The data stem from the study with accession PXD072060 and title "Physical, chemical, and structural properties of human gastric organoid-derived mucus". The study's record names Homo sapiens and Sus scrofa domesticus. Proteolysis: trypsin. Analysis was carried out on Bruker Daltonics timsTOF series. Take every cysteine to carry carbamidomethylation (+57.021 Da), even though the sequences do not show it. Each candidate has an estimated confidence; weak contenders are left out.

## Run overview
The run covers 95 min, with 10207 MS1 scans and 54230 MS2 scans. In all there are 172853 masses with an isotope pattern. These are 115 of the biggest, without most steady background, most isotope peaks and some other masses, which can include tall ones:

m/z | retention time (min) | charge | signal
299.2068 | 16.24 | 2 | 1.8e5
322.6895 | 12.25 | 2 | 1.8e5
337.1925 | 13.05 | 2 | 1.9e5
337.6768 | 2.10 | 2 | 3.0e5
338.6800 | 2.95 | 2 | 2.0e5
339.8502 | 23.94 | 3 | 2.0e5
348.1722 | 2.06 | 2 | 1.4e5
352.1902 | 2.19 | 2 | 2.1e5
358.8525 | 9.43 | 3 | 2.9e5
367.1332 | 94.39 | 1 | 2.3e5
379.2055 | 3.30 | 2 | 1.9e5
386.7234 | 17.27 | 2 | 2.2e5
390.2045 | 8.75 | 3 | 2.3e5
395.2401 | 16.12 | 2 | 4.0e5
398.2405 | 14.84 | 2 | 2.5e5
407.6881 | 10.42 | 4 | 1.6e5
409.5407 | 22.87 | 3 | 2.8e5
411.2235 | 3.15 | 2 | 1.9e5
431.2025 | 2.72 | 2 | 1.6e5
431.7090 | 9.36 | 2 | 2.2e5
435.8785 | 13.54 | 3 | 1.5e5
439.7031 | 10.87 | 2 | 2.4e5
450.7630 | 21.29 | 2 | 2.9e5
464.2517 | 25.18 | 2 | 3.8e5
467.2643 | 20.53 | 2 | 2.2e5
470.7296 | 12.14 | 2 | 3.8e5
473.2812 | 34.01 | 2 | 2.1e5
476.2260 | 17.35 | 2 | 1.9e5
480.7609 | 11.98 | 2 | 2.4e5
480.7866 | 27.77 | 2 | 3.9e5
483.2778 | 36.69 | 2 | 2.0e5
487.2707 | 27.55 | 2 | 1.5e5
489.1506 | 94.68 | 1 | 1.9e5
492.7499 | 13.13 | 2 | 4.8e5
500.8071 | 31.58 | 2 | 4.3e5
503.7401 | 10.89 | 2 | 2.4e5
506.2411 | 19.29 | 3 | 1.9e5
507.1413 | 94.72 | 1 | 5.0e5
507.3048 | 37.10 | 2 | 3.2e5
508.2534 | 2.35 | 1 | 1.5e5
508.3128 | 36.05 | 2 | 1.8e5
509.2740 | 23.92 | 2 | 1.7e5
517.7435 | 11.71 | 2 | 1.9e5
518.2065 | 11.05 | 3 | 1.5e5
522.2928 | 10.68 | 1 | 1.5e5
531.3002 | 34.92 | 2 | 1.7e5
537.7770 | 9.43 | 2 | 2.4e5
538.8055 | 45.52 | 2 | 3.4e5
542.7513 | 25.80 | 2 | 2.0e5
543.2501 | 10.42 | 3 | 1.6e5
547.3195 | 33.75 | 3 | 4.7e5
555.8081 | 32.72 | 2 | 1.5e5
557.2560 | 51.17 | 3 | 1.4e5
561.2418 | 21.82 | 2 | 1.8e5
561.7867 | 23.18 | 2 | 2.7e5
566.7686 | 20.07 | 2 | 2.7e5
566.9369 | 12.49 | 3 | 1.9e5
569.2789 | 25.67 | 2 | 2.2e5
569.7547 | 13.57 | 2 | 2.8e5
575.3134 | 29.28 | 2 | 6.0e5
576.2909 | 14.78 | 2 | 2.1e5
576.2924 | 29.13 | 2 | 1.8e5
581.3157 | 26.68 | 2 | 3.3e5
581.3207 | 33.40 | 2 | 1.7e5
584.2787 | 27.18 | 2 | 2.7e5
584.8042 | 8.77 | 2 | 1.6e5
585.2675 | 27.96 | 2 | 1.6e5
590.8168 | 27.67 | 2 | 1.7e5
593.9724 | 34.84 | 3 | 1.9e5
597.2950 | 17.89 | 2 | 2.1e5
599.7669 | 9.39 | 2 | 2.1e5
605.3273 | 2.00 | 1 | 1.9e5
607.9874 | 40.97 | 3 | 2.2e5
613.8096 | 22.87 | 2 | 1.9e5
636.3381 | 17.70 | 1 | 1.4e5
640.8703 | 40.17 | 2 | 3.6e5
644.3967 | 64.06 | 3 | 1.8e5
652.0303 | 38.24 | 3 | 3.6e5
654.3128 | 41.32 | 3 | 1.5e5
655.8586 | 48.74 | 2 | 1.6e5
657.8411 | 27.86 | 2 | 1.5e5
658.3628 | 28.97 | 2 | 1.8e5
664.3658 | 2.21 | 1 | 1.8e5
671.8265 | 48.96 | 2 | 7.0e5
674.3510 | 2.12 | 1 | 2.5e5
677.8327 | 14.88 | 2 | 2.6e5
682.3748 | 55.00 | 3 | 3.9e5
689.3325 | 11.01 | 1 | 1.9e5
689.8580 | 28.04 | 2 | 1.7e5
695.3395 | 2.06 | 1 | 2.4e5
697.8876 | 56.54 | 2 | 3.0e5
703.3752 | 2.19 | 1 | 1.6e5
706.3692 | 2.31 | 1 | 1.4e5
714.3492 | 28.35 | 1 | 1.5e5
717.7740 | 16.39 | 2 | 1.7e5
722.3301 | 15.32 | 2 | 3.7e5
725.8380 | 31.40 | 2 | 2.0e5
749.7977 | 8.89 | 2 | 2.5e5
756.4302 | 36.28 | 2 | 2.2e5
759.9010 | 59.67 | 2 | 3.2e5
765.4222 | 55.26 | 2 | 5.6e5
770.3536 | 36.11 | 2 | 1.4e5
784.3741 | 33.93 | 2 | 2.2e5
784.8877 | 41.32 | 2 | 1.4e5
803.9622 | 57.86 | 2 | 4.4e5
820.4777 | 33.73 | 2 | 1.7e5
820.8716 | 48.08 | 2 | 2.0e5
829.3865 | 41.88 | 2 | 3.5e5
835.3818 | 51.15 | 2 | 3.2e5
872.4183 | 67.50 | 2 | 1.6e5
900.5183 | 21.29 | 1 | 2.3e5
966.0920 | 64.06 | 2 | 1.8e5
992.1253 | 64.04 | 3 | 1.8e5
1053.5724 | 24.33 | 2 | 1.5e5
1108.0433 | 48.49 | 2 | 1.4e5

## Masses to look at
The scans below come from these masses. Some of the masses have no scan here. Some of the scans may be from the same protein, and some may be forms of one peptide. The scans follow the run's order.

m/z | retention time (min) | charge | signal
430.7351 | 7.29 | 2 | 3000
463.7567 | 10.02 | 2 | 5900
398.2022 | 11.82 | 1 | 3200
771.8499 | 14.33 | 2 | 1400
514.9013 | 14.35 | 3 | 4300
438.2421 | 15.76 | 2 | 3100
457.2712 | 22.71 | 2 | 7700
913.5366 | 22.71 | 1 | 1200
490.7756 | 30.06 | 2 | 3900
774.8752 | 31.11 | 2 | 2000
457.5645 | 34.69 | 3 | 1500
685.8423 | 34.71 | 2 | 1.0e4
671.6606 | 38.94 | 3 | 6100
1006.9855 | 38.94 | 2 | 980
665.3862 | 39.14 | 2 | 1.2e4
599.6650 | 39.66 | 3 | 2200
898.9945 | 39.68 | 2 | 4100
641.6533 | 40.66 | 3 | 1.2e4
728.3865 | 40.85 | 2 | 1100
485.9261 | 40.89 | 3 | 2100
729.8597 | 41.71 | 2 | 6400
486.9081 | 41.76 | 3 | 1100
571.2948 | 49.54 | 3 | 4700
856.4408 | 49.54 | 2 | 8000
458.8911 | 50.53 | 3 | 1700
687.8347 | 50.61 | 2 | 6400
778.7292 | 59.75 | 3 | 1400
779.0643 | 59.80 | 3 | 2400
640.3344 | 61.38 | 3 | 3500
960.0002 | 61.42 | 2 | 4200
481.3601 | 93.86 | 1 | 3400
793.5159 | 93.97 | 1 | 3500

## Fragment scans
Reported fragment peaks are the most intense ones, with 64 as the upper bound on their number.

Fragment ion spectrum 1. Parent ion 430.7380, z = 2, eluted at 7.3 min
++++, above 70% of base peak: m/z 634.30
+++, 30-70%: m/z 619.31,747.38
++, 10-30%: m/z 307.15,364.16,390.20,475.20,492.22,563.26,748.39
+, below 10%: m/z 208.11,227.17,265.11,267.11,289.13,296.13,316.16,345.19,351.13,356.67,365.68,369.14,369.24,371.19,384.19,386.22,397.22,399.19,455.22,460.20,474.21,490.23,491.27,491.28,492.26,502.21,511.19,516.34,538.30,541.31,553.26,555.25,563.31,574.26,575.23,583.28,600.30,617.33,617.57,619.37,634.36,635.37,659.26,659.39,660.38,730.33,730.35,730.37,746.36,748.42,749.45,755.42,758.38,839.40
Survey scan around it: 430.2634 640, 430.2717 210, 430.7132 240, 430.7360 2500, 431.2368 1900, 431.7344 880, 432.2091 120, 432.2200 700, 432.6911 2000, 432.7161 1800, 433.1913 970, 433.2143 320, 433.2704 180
Likeliest peptide: ILAAQGCK 99%
Labelled peaks:
y6 634.30
y7 747.38
y3 364.16
y5 563.26
y4-NH3 475.20
y4 492.22
y2 307.15
y4-H2O 474.21
y7-NH3 730.35
b4 369.24
y7-NH3(2+) 365.68
y2-H2O 289.13

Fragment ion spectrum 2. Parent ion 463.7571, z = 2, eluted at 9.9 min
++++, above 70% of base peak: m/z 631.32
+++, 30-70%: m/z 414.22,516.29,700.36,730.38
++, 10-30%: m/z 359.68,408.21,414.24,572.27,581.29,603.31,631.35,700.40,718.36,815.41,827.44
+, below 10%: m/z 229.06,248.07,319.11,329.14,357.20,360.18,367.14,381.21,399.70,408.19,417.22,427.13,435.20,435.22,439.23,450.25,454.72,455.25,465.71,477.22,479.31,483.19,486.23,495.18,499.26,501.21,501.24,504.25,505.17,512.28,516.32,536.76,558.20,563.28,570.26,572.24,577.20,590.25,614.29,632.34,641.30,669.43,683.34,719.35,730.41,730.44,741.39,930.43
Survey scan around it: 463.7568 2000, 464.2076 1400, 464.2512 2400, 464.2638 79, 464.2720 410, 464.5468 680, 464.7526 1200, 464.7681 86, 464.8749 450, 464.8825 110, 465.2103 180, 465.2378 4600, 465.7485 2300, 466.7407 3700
Likeliest peptide: VPVDQVNR 99%
Labelled peaks:
y5 631.32
y7(2+) 414.22
y6 730.38
y4 516.29
y7 827.44
y5-NH3 614.29
y4-NH3 499.26
prec-NH3(2+) 455.25

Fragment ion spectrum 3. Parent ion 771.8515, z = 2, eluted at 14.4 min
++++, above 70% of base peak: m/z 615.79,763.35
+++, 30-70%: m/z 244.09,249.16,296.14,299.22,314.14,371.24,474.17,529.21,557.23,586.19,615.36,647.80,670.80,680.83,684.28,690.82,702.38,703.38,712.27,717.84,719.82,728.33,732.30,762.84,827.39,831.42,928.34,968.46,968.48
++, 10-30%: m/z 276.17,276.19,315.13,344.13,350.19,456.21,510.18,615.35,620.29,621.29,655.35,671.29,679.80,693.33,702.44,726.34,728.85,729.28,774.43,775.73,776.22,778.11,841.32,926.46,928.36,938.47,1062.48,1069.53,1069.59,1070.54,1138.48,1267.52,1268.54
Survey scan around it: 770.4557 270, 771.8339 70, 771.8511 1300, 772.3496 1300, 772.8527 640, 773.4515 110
Likeliest peptide: SPECTHESPLETR 99%
Labelled peaks:
b3 314.14
b6 712.27
b4 474.17
y11-H2O(2+) 670.80
y6 702.38
prec-H2O(2+) 762.84
y12(2+) 728.33
y7 831.42
b8 928.34
y12-NH3(2+) 719.82
y8 968.48
y11-NH3(2+) 671.29
b7 841.32
y9+i 1070.54
y9 1069.53
y5 615.35
y11(2+) 679.80
y2 276.17
b11 1267.52
b10 1138.48

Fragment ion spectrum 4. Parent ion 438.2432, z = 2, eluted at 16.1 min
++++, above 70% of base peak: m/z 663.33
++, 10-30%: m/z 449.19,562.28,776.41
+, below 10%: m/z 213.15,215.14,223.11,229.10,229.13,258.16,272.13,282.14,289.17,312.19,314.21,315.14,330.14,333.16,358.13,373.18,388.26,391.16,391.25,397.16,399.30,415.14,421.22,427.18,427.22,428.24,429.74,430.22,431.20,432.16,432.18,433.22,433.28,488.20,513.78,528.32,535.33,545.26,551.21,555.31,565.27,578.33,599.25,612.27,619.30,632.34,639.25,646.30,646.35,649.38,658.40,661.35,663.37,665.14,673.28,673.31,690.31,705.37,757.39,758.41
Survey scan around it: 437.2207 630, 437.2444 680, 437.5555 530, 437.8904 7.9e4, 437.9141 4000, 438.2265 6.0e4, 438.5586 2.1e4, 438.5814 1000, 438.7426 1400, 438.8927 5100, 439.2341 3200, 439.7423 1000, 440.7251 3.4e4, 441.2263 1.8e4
Likeliest peptide: VLTLCNR 99%
Labelled peaks:
y5 663.33
y6 776.41
y4 562.28
y3 449.19
y3-NH3 432.16
b3 314.21
prec-NH3(2+) 429.74
y4-NH3 545.26
y2 289.17
y2-NH3 272.13
y5-NH3 646.30

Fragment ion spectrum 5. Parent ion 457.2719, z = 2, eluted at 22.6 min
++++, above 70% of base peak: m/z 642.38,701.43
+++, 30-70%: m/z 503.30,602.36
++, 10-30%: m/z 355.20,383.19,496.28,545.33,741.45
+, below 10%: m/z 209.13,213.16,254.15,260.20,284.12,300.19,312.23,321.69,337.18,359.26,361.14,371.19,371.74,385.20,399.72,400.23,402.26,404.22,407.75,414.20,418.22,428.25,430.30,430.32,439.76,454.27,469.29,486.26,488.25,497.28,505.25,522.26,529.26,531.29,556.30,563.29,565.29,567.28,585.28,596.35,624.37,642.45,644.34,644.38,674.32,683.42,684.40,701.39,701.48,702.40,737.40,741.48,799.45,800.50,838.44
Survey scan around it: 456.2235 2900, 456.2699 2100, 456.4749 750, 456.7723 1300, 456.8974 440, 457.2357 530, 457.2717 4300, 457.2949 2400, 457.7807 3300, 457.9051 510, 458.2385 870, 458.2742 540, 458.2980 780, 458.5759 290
Likeliest peptide: ATVPDAVLK 99%
Labelled peaks:
y6 642.38
y7 741.45
int. VPDA 383.19
y5 545.33
int. PDAVL 496.28
y6(2+) 321.69
y3 359.26
y6-H2O 624.37
y4 430.30
y2 260.20
b3-H2O 254.15

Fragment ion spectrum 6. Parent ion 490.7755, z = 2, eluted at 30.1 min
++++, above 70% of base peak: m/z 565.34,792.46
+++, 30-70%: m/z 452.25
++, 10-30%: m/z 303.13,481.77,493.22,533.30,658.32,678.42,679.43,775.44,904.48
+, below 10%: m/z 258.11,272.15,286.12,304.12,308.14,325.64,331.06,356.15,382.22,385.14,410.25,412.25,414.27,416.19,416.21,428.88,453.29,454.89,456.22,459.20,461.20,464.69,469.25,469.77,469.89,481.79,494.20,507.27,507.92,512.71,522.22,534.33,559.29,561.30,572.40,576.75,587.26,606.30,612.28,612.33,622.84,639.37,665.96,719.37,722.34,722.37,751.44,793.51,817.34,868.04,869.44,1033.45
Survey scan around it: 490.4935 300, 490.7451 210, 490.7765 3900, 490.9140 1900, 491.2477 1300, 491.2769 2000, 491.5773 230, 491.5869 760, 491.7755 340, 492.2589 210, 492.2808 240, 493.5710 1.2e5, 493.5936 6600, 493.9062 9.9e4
Likeliest peptide: STNIIASFK 99%
Labelled peaks:
y7 792.46
y5 565.34
y4 452.25
y7-NH3 775.44
y6 678.42
b3 303.13
prec-H2O(2+) 481.77
b4 416.21
int. NIIA 412.25

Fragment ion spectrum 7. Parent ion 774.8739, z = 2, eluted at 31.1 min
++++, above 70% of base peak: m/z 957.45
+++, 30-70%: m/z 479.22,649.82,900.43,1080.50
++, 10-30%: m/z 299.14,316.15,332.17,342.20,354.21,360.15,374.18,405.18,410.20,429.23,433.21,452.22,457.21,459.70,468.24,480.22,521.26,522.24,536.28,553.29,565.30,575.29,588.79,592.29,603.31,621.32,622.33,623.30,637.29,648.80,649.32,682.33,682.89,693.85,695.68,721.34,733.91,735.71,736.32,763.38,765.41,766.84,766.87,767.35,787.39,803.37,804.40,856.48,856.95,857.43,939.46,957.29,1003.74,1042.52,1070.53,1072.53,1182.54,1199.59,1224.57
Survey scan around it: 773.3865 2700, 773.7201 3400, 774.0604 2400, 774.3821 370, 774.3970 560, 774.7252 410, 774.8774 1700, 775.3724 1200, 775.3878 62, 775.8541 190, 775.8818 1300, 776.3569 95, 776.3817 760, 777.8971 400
Likeliest peptide: YSVELGPGPGGDMAAK 90%
Labelled peaks:
y11 957.45
y14(2+) 649.82
b4 479.22
y9 803.37
b5 592.29
int. SVE 316.15
b6 649.32
b10-H2O 939.46
y12 1070.53
int. SVEL 429.23
y13-NH3 1182.54
a6 621.32
y13 1199.59

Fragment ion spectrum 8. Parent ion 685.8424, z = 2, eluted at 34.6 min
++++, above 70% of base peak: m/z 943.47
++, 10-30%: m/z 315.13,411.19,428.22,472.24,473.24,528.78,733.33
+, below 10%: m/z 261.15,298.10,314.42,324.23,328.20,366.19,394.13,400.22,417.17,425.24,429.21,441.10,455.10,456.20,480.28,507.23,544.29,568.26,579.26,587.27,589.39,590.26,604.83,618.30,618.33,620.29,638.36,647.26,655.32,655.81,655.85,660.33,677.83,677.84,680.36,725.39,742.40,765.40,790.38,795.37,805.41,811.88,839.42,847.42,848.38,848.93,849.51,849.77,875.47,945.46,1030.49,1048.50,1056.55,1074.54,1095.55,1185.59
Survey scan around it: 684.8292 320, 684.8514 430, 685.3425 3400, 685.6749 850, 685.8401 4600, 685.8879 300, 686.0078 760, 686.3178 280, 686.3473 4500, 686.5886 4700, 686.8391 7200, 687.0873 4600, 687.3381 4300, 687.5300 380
Likeliest peptide: GQELPLDEQWR 99%
Labelled peaks:
y7 943.47
b4 428.22
y5 733.33
b3 315.13
b4-NH3 411.19
y8(2+) 528.78
y7(2+) 472.24
y4 618.30
y8 1056.55
b3-NH3 298.10
y9 1185.59
b6 638.36

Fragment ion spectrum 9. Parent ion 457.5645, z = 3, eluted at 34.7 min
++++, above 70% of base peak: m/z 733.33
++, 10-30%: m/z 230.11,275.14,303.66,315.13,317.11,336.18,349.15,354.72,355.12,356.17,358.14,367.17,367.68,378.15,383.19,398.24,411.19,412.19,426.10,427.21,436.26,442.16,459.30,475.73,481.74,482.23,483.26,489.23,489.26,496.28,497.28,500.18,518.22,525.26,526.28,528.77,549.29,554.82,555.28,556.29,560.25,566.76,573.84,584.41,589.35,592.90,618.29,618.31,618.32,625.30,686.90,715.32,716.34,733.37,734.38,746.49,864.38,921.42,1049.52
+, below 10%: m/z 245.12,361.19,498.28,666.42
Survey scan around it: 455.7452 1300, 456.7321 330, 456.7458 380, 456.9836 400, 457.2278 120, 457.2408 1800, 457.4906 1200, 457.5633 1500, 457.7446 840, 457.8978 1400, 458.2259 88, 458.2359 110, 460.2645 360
Same neutral mass as scan 8, in a different charge state and at about the same time. The peaks in common include that scan's b3, y4, y5 and y8(2+).
Likeliest peptide: GQELPLDEQWR 98%
Labelled peaks:
y5 733.33
y5-H2O 715.32
b4-NH3 411.19
y8(2+) 528.77
y3 489.26
y5(2+) 367.17
y4 618.29
b3 315.13
b5 525.26
y2 361.19

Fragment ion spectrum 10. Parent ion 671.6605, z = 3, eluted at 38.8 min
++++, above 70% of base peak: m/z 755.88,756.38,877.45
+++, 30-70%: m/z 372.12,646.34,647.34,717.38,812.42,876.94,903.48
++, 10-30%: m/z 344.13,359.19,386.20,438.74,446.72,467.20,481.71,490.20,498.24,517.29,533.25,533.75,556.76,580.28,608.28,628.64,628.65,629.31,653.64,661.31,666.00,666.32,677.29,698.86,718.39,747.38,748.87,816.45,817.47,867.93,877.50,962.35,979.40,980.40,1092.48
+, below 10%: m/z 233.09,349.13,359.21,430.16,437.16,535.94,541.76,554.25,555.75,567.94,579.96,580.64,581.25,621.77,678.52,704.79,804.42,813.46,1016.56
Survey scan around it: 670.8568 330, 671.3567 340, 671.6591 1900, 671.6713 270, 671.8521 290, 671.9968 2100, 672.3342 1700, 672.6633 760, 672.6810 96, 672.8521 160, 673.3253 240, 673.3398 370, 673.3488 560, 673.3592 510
Likeliest peptide: EMEINDHQLSVAELEQK 99%
Labelled peaks:
y13(2+)+i 756.38
y13(2+) 755.88
y6 717.38
y8 903.48
y14(2+) 812.42
y15(2+) 876.94
b3-H2O 372.12
y5 646.34
y7 816.45
y3-H2O 386.20
y12(2+) 698.86
y4 517.29
b8-H2O+i 980.40
y5-NH3 629.31
b8-H2O 979.40
b8-H2O(2+) 490.20
b9-H2O 1092.48
y15-H2O(2+) 867.93
y16(3+) 628.64
y6(2+) 359.19
y9 1016.56
a2 233.09
b9(2+) 555.75

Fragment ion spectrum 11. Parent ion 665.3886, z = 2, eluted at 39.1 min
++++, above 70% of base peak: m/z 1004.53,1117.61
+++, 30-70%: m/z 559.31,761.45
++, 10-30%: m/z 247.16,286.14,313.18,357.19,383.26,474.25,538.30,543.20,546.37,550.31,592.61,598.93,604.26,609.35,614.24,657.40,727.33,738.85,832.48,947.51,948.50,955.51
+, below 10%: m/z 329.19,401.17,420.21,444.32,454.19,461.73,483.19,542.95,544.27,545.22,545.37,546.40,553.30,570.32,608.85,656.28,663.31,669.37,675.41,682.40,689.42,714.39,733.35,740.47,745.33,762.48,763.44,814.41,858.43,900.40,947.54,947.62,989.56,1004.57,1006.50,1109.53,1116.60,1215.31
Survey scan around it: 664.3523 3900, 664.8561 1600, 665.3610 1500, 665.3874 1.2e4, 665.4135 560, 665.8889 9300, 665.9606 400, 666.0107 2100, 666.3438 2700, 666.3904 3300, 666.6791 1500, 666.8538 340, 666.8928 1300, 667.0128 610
Likeliest peptide: IVIGDASETALLK 99%
Labelled peaks:
y10 1004.53
y11 1117.61
y11(2+) 559.31
y7 761.45
y11-H2O(2+) 550.31
y8 832.48
int. IGD 286.14
y9 947.51
y9(2+) 474.25
b4 383.26
y4 444.32
y5 545.37
y12(2+) 608.85

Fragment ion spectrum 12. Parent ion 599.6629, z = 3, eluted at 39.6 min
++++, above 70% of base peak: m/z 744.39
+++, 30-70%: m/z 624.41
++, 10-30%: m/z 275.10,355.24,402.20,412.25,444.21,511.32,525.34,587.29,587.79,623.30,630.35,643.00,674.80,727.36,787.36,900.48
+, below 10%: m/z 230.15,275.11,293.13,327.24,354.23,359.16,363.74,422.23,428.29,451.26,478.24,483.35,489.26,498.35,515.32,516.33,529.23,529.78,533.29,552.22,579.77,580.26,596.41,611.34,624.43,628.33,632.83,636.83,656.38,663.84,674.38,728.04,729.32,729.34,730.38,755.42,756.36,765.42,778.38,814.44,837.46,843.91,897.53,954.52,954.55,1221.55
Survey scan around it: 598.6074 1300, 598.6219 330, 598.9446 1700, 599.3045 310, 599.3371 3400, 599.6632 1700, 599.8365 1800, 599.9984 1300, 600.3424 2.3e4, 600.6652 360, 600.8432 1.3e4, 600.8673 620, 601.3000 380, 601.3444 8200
Likeliest peptide: LGAIVAVTGDGVNDSPALK 99%
Labelled peaks:
y7 744.39
b7 624.41
b6 525.34
y12(2+)+i 587.79
y6 630.35
y12(2+) 587.29
y7-NH3 727.36
b4 355.24
y9 900.48
b11 954.52
y5 515.32
y8(2+) 422.23
y14-NH3(2+) 663.84
a4 327.24
y4 428.29
y13(2+) 636.83
a7 596.41

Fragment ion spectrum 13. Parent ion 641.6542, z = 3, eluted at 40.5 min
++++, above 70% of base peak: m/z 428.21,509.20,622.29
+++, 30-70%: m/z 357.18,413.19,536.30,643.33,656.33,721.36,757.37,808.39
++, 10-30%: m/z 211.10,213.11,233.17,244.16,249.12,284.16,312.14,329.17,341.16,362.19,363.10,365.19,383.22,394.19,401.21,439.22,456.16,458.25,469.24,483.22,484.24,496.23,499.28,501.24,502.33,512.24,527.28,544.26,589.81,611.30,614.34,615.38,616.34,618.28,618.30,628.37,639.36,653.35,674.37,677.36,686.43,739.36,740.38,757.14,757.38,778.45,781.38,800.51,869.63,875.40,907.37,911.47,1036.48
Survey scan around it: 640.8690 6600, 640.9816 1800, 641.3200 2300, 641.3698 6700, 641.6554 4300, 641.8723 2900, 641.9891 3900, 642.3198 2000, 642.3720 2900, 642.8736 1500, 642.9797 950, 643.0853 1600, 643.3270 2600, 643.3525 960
Likeliest peptide: NLEAVETLGSTSVICSDK 99%
Labelled peaks:
y4 509.20
y5 622.29
b4 428.21
y7 808.39
y6 721.36
b7 757.37
b6 656.33
b3 357.18
b7-H2O 739.36
b5 527.28
int. CSD 363.10
b2-NH3 211.10

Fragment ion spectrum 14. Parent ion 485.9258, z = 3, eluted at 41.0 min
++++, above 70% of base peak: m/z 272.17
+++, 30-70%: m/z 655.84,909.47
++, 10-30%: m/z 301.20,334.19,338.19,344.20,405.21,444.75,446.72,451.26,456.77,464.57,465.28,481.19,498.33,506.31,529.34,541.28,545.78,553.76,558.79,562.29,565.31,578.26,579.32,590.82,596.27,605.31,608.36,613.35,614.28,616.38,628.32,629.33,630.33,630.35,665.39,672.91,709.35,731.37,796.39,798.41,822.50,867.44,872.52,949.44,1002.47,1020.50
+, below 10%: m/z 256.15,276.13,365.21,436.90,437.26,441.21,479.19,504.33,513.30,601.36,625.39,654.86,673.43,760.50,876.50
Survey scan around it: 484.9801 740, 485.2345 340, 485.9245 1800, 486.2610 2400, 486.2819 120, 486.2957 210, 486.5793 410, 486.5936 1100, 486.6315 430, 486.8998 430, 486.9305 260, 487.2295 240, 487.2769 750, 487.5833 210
Likeliest peptide: FQLSIHTLEDPR 90%
Labelled peaks:
y2 272.17
y5 629.33
b6-NH3 709.35
y10(2+) 590.82
y7 867.44
b7-H2O(2+) 405.21
y11(3+) 436.90
b2 276.13
y11(2+) 654.86

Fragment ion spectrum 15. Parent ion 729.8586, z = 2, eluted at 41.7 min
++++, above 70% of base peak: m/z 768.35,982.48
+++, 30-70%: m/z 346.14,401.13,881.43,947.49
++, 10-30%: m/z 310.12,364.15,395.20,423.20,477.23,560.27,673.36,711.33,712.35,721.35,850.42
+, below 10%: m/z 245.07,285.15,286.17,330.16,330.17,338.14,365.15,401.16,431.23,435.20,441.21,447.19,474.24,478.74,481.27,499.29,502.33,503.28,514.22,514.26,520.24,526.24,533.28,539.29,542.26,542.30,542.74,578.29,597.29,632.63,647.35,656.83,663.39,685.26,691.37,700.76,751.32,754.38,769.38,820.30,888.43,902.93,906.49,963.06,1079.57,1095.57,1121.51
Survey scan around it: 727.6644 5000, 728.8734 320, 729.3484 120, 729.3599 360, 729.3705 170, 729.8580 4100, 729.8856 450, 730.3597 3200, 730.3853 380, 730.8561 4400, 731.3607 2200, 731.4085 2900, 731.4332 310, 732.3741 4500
Likeliest peptide: FSELTLGNAMGYR 99%
Labelled peaks:
y7 768.35
y9 982.48
y8 881.43
b3-H2O 346.14
y6 711.33
prec-NH3(2+) 721.35
b5-H2O 560.27
y3 395.20
b3 364.15
b6-H2O 673.36
b4 477.23
y5 597.29
b5 578.29
y7-NH3 751.32
y4 526.24
y10 1095.57
b6 691.37
y10-H2O(2+) 539.29
y8(2+) 441.21

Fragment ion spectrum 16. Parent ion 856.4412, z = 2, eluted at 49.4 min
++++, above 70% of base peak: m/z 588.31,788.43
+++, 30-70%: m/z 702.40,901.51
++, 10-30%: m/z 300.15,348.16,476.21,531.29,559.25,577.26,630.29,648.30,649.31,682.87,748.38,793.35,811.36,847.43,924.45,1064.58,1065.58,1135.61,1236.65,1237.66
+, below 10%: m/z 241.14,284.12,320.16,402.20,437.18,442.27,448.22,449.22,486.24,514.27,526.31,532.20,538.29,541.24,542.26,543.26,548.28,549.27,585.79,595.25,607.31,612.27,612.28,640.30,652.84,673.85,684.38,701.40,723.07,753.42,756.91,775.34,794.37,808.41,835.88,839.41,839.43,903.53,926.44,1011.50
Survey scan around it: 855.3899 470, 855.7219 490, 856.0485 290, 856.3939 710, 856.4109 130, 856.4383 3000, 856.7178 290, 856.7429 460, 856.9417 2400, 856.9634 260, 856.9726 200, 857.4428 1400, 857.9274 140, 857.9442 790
Likeliest peptide: EAFQTAYLSLGGLGER 99%
Labelled peaks:
y6 588.31
y8 788.43
y9 901.51
y11 1135.61
b5-H2O 559.25
b6 648.30
b6-H2O 630.29
prec-H2O(2+) 847.43
y10 1064.58
b5 577.26
b8 924.45
y13(2+) 682.87
y12+i 1237.66
b7-H2O 793.35
b7 811.36
y12 1236.65
b4 476.21
y5 531.29
b3 348.16
y7 701.40
y13-H2O(2+) 673.85
y7-NH3 684.38
y5-NH3 514.27
a3 320.16
a5 549.27

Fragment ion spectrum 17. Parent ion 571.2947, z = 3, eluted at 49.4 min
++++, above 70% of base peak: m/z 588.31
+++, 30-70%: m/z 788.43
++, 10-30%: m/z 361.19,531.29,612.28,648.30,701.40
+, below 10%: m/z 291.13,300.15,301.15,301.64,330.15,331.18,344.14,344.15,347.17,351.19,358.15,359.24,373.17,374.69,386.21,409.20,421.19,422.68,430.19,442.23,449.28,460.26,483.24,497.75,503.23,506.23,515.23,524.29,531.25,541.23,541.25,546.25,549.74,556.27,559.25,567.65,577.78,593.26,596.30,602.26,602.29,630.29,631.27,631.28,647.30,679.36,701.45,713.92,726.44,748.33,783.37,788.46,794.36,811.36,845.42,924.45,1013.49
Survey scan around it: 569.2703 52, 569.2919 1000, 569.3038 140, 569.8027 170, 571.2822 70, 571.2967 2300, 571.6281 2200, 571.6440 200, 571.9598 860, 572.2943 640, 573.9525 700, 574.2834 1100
The same neutral mass as scan 16, in a different charge state and at about the same time. The peaks in common include scan 16's b6, b7, b8, y5, y6, y7 and y8.
Likeliest peptide: EAFQTAYLSLGGLGER 90%
Labelled peaks:
y6 588.31
y8 788.43
y7 701.40
y5 531.29
b6 648.30
y3 361.19
b6-H2O 630.29
b7 811.36
b5-H2O 559.25
int. AFQ 347.17
b8 924.45
b3-H2O 330.15
a7 783.37
y3-NH3 344.15
b6-NH3 631.27
y10-NH3(2+) 524.29

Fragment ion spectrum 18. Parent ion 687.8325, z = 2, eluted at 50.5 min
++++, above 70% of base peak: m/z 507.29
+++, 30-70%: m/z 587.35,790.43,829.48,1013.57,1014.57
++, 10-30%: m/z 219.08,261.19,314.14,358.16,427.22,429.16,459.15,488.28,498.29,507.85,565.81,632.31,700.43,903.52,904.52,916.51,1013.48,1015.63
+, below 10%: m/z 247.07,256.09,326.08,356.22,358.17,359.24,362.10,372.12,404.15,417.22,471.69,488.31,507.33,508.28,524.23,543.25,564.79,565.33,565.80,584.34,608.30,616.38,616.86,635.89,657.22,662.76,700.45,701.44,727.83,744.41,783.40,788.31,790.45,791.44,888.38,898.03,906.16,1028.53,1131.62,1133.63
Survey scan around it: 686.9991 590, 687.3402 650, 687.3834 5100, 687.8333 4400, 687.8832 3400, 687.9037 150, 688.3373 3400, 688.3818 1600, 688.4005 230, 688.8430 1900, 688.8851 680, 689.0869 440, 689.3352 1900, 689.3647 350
Likeliest peptide: DMDPSELVEALR 99%
Labelled peaks:
y9(2+) 507.29
y5 587.35
y9 1013.57
y7 829.48
y6 700.43
y8 916.51
int. DPSE 429.16
b4 459.15
y4 488.28
int. PSEL 427.22
a2 219.08
int. PSE 314.14
b7 788.31
b6-H2O 657.22
b3 362.10
y3 359.24
y10(2+) 564.79
Likely co-fragmented peptide: LEDILESINSIK (2+), giving b3 358.16, y7 790.43, y8 903.52, y10 1131.62

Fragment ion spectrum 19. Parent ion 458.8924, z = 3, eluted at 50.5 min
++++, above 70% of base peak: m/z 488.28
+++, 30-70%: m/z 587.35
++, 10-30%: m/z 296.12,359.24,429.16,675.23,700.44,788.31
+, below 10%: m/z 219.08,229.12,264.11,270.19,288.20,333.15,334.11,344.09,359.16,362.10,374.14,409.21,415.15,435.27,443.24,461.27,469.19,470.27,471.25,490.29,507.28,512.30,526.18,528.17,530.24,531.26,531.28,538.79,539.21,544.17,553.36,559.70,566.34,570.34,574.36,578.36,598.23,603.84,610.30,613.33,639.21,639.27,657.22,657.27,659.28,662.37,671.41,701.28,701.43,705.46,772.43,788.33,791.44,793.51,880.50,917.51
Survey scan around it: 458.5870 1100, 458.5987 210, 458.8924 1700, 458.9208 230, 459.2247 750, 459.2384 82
The same neutral mass as scan 18, in a different charge state and at about the same time. Shared peaks include scan 18's b3, b7, y3, y4, y5, y6 and y9(2+).
Likeliest peptide: DMDPSELVEALR 99%
Labelled peaks:
y4 488.28
y5 587.35
y3 359.24
b6 675.23
int. DPSE 429.16
b7 788.31
y6 700.44
y4-NH3 471.25
b5-H2O 528.17
y9(2+) 507.28
b6-H2O 657.22
y5-NH3 570.34
b3 362.10
int. VE 229.12
y4-H2O 470.27
b3-H2O 344.09
y2 288.20
a2 219.08
y2-H2O 270.19
a3 334.11

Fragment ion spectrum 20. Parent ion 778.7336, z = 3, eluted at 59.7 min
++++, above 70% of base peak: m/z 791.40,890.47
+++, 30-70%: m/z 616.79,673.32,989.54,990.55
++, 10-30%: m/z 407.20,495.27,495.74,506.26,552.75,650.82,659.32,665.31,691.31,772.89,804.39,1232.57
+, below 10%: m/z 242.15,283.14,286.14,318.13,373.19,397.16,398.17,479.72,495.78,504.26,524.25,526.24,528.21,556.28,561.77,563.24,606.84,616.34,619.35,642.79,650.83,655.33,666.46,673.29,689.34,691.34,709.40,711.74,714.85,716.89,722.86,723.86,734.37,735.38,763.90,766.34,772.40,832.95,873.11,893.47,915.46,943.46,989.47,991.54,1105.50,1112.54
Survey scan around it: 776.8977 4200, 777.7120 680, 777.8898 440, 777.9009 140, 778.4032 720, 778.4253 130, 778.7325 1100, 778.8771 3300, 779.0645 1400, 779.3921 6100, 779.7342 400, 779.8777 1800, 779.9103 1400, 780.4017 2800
Likeliest peptide: DGDKFQINADQLVVGDLVEMK 99%
Labelled peaks:
y8 890.47
y7 791.40
b12(2+) 673.32
y9 989.54
b11(2+) 616.79
b7 804.39
y3 407.20
b6 691.31
b10(2+) 552.75
y4 506.26
b14(2+)+i 772.89
b11 1232.57
y9(2+) 495.27
b6-H2O 673.29
b4-H2O 398.17
int. QI 242.15
b13(2+) 722.86
b14(2+) 772.40
y5 619.35
b9 989.47
y11-H2O(2+) 606.84
b5 563.24
y6 734.37

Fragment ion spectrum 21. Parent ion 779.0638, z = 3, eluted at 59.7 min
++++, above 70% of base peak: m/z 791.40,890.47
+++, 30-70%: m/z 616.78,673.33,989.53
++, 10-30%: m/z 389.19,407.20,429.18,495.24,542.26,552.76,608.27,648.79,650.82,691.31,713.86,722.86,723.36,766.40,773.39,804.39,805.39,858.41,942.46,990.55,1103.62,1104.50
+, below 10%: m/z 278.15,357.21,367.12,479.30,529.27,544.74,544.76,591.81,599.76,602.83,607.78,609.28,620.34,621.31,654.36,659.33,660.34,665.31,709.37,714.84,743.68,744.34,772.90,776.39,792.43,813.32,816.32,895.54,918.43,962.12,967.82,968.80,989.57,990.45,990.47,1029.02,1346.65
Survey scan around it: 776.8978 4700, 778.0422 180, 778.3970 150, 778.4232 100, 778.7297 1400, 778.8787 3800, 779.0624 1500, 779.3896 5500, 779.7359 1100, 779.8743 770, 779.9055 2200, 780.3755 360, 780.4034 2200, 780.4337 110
Likeliest peptide: DGDKFQINADQLVVGDLVEMK with an M+1 precursor 99%
Labelled peaks:
y7 791.40
y8 890.47
b12(2+) 673.33
y9 989.53
b11(2+) 616.78
b13(2+)+i 723.36
b6 691.31
b13-H2O(2+) 713.86
b13(2+) 722.86
b10 1104.50
b7+i 805.39
b11-NH3(2+) 608.27
y3-H2O 389.19
y7-H2O 773.39
b10(2+) 552.76
b7 804.39
b16(2+) 858.41
b9(2+) 495.24
y3 407.20
y2 278.15
b8 918.43
b11-H2O(2+) 607.78
b19(2+) 1029.02
a7 776.39

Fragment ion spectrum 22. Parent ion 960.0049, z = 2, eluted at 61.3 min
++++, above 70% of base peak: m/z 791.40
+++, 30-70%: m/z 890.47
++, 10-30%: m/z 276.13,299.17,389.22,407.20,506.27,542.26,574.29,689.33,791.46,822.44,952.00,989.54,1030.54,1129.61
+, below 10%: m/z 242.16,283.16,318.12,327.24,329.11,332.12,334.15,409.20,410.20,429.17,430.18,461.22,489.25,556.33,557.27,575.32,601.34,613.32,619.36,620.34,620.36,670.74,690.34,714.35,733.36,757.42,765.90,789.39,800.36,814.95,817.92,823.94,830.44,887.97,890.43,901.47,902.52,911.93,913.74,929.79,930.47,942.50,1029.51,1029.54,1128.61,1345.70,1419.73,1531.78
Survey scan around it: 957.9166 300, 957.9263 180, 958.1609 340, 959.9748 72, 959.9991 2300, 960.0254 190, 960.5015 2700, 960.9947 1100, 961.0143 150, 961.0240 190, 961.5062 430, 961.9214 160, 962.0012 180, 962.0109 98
Against scan 20, the neutral mass is about 415.18 Da lighter. The peaks in common include that scan's y3, y4, y7, y8 and y9. Moved by the same mass: that scan's b9 to 574.29 (b5 here).
Likeliest peptide: FQINADQLVVGDLVEMK 99%
Labelled peaks:
y7 791.40
y8 890.47
y15(2+) 822.44
b3 389.22
y4 506.27
b5 574.29
b2 276.13
b6 689.33
y9 989.54
y3 407.20
b8 930.47
b10 1128.61
y14(2+) 765.90
y5-H2O 601.34
b5-NH3 557.27
b9 1029.54
y12 1345.70
b7-NH3 800.36

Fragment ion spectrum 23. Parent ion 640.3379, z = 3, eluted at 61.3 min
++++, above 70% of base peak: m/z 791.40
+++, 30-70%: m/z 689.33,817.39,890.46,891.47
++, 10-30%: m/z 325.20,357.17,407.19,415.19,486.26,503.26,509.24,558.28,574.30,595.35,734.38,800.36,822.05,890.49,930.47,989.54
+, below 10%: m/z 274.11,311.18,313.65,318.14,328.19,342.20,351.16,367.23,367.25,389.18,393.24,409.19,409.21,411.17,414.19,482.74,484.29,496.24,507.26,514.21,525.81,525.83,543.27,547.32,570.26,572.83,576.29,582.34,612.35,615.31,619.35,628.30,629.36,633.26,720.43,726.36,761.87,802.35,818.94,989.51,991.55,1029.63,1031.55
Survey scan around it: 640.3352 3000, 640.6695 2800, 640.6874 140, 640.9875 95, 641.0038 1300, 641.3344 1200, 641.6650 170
Same neutral mass as scan 22, in a different charge state and at about the same time. The peaks in common include scan 22's b5, b6, b8, y3, y7, y8 and y9.
Likeliest peptide: FQINADQLVVGDLVEMK 99%
Labelled peaks:
y7 791.40
b7 817.39
y8+i 891.47
y8 890.46
b6 689.33
y3 407.19
b7-NH3 800.36
y6 734.38
b5 574.30
b4 503.26
b8 930.47
y9 989.54
y9-H2O(2+) 486.26
y3-H2O 389.18
y5 619.35
int. DLV 328.19

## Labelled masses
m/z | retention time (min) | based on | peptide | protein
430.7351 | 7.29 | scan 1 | ILAAQGCK | ATP4A
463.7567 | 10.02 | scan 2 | VPVDQVNR | ATP4A
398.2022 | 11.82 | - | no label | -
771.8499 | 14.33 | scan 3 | SPECTHESPLETR | ATP4A
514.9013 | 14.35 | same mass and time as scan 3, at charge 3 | SPECTHESPLETR | ATP4A
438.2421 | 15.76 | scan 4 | VLTLCNR | ATP4A
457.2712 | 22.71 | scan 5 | ATVPDAVLK | ATP4A
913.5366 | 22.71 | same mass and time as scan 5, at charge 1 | ATVPDAVLK | ATP4A
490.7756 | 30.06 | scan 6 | STNIIASFK | ATP4A
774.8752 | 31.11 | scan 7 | YSVELGPGPGGDMAAK | ATP4A
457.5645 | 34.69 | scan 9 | GQELPLDEQWR | ATP4A
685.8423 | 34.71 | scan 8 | GQELPLDEQWR | ATP4A
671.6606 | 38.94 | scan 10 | EMEINDHQLSVAELEQK | ATP4A
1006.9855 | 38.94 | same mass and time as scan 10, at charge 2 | EMEINDHQLSVAELEQK | ATP4A
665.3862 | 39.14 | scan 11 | IVIGDASETALLK | ATP4A
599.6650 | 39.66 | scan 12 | LGAIVAVTGDGVNDSPALK | ATP4A
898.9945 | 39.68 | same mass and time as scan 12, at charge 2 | LGAIVAVTGDGVNDSPALK | ATP4A
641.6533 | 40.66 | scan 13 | NLEAVETLGSTSVICSDK | ATP4A
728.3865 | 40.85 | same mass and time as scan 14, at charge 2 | FQLSIHTLEDPR | ATP4A
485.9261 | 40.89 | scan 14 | FQLSIHTLEDPR | ATP4A
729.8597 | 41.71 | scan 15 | FSELTLGNAMGYR | ATP4A
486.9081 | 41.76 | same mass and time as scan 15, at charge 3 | FSELTLGNAMGYR | ATP4A
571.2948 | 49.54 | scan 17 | EAFQTAYLSLGGLGER | ATP4A
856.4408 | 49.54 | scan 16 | EAFQTAYLSLGGLGER | ATP4A
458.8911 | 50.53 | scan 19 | DMDPSELVEALR | ATP4A
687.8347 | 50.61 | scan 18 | DMDPSELVEALR | ATP4A
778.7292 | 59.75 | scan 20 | DGDKFQINADQLVVGDLVEMK | ATP4A
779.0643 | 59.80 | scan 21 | DGDKFQINADQLVVGDLVEMK with an M+1 precursor | ATP4A
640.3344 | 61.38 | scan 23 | FQINADQLVVGDLVEMK | ATP4A
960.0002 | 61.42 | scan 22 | FQINADQLVVGDLVEMK | ATP4A
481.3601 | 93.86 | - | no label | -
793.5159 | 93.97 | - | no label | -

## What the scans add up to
- Scans 1, 2, 3, 4, 5, 6, 7, 8, 9, 10, 11, 12, 13, 14, 15, 16, 17, 18, 19, 20, 21, 22 and 23: 18 peptides of Potassium-transporting ATPase alpha chain 1 (ATP4A, P20648). These scans cover residues 10-25, 49-65, 165-173, 185-205, 216-223, 239-251, 371-388, 435-441, 457-482, 499-510, 536-562, 608-616, 661-668, 683-694 and 719-737 of its 1035 residues.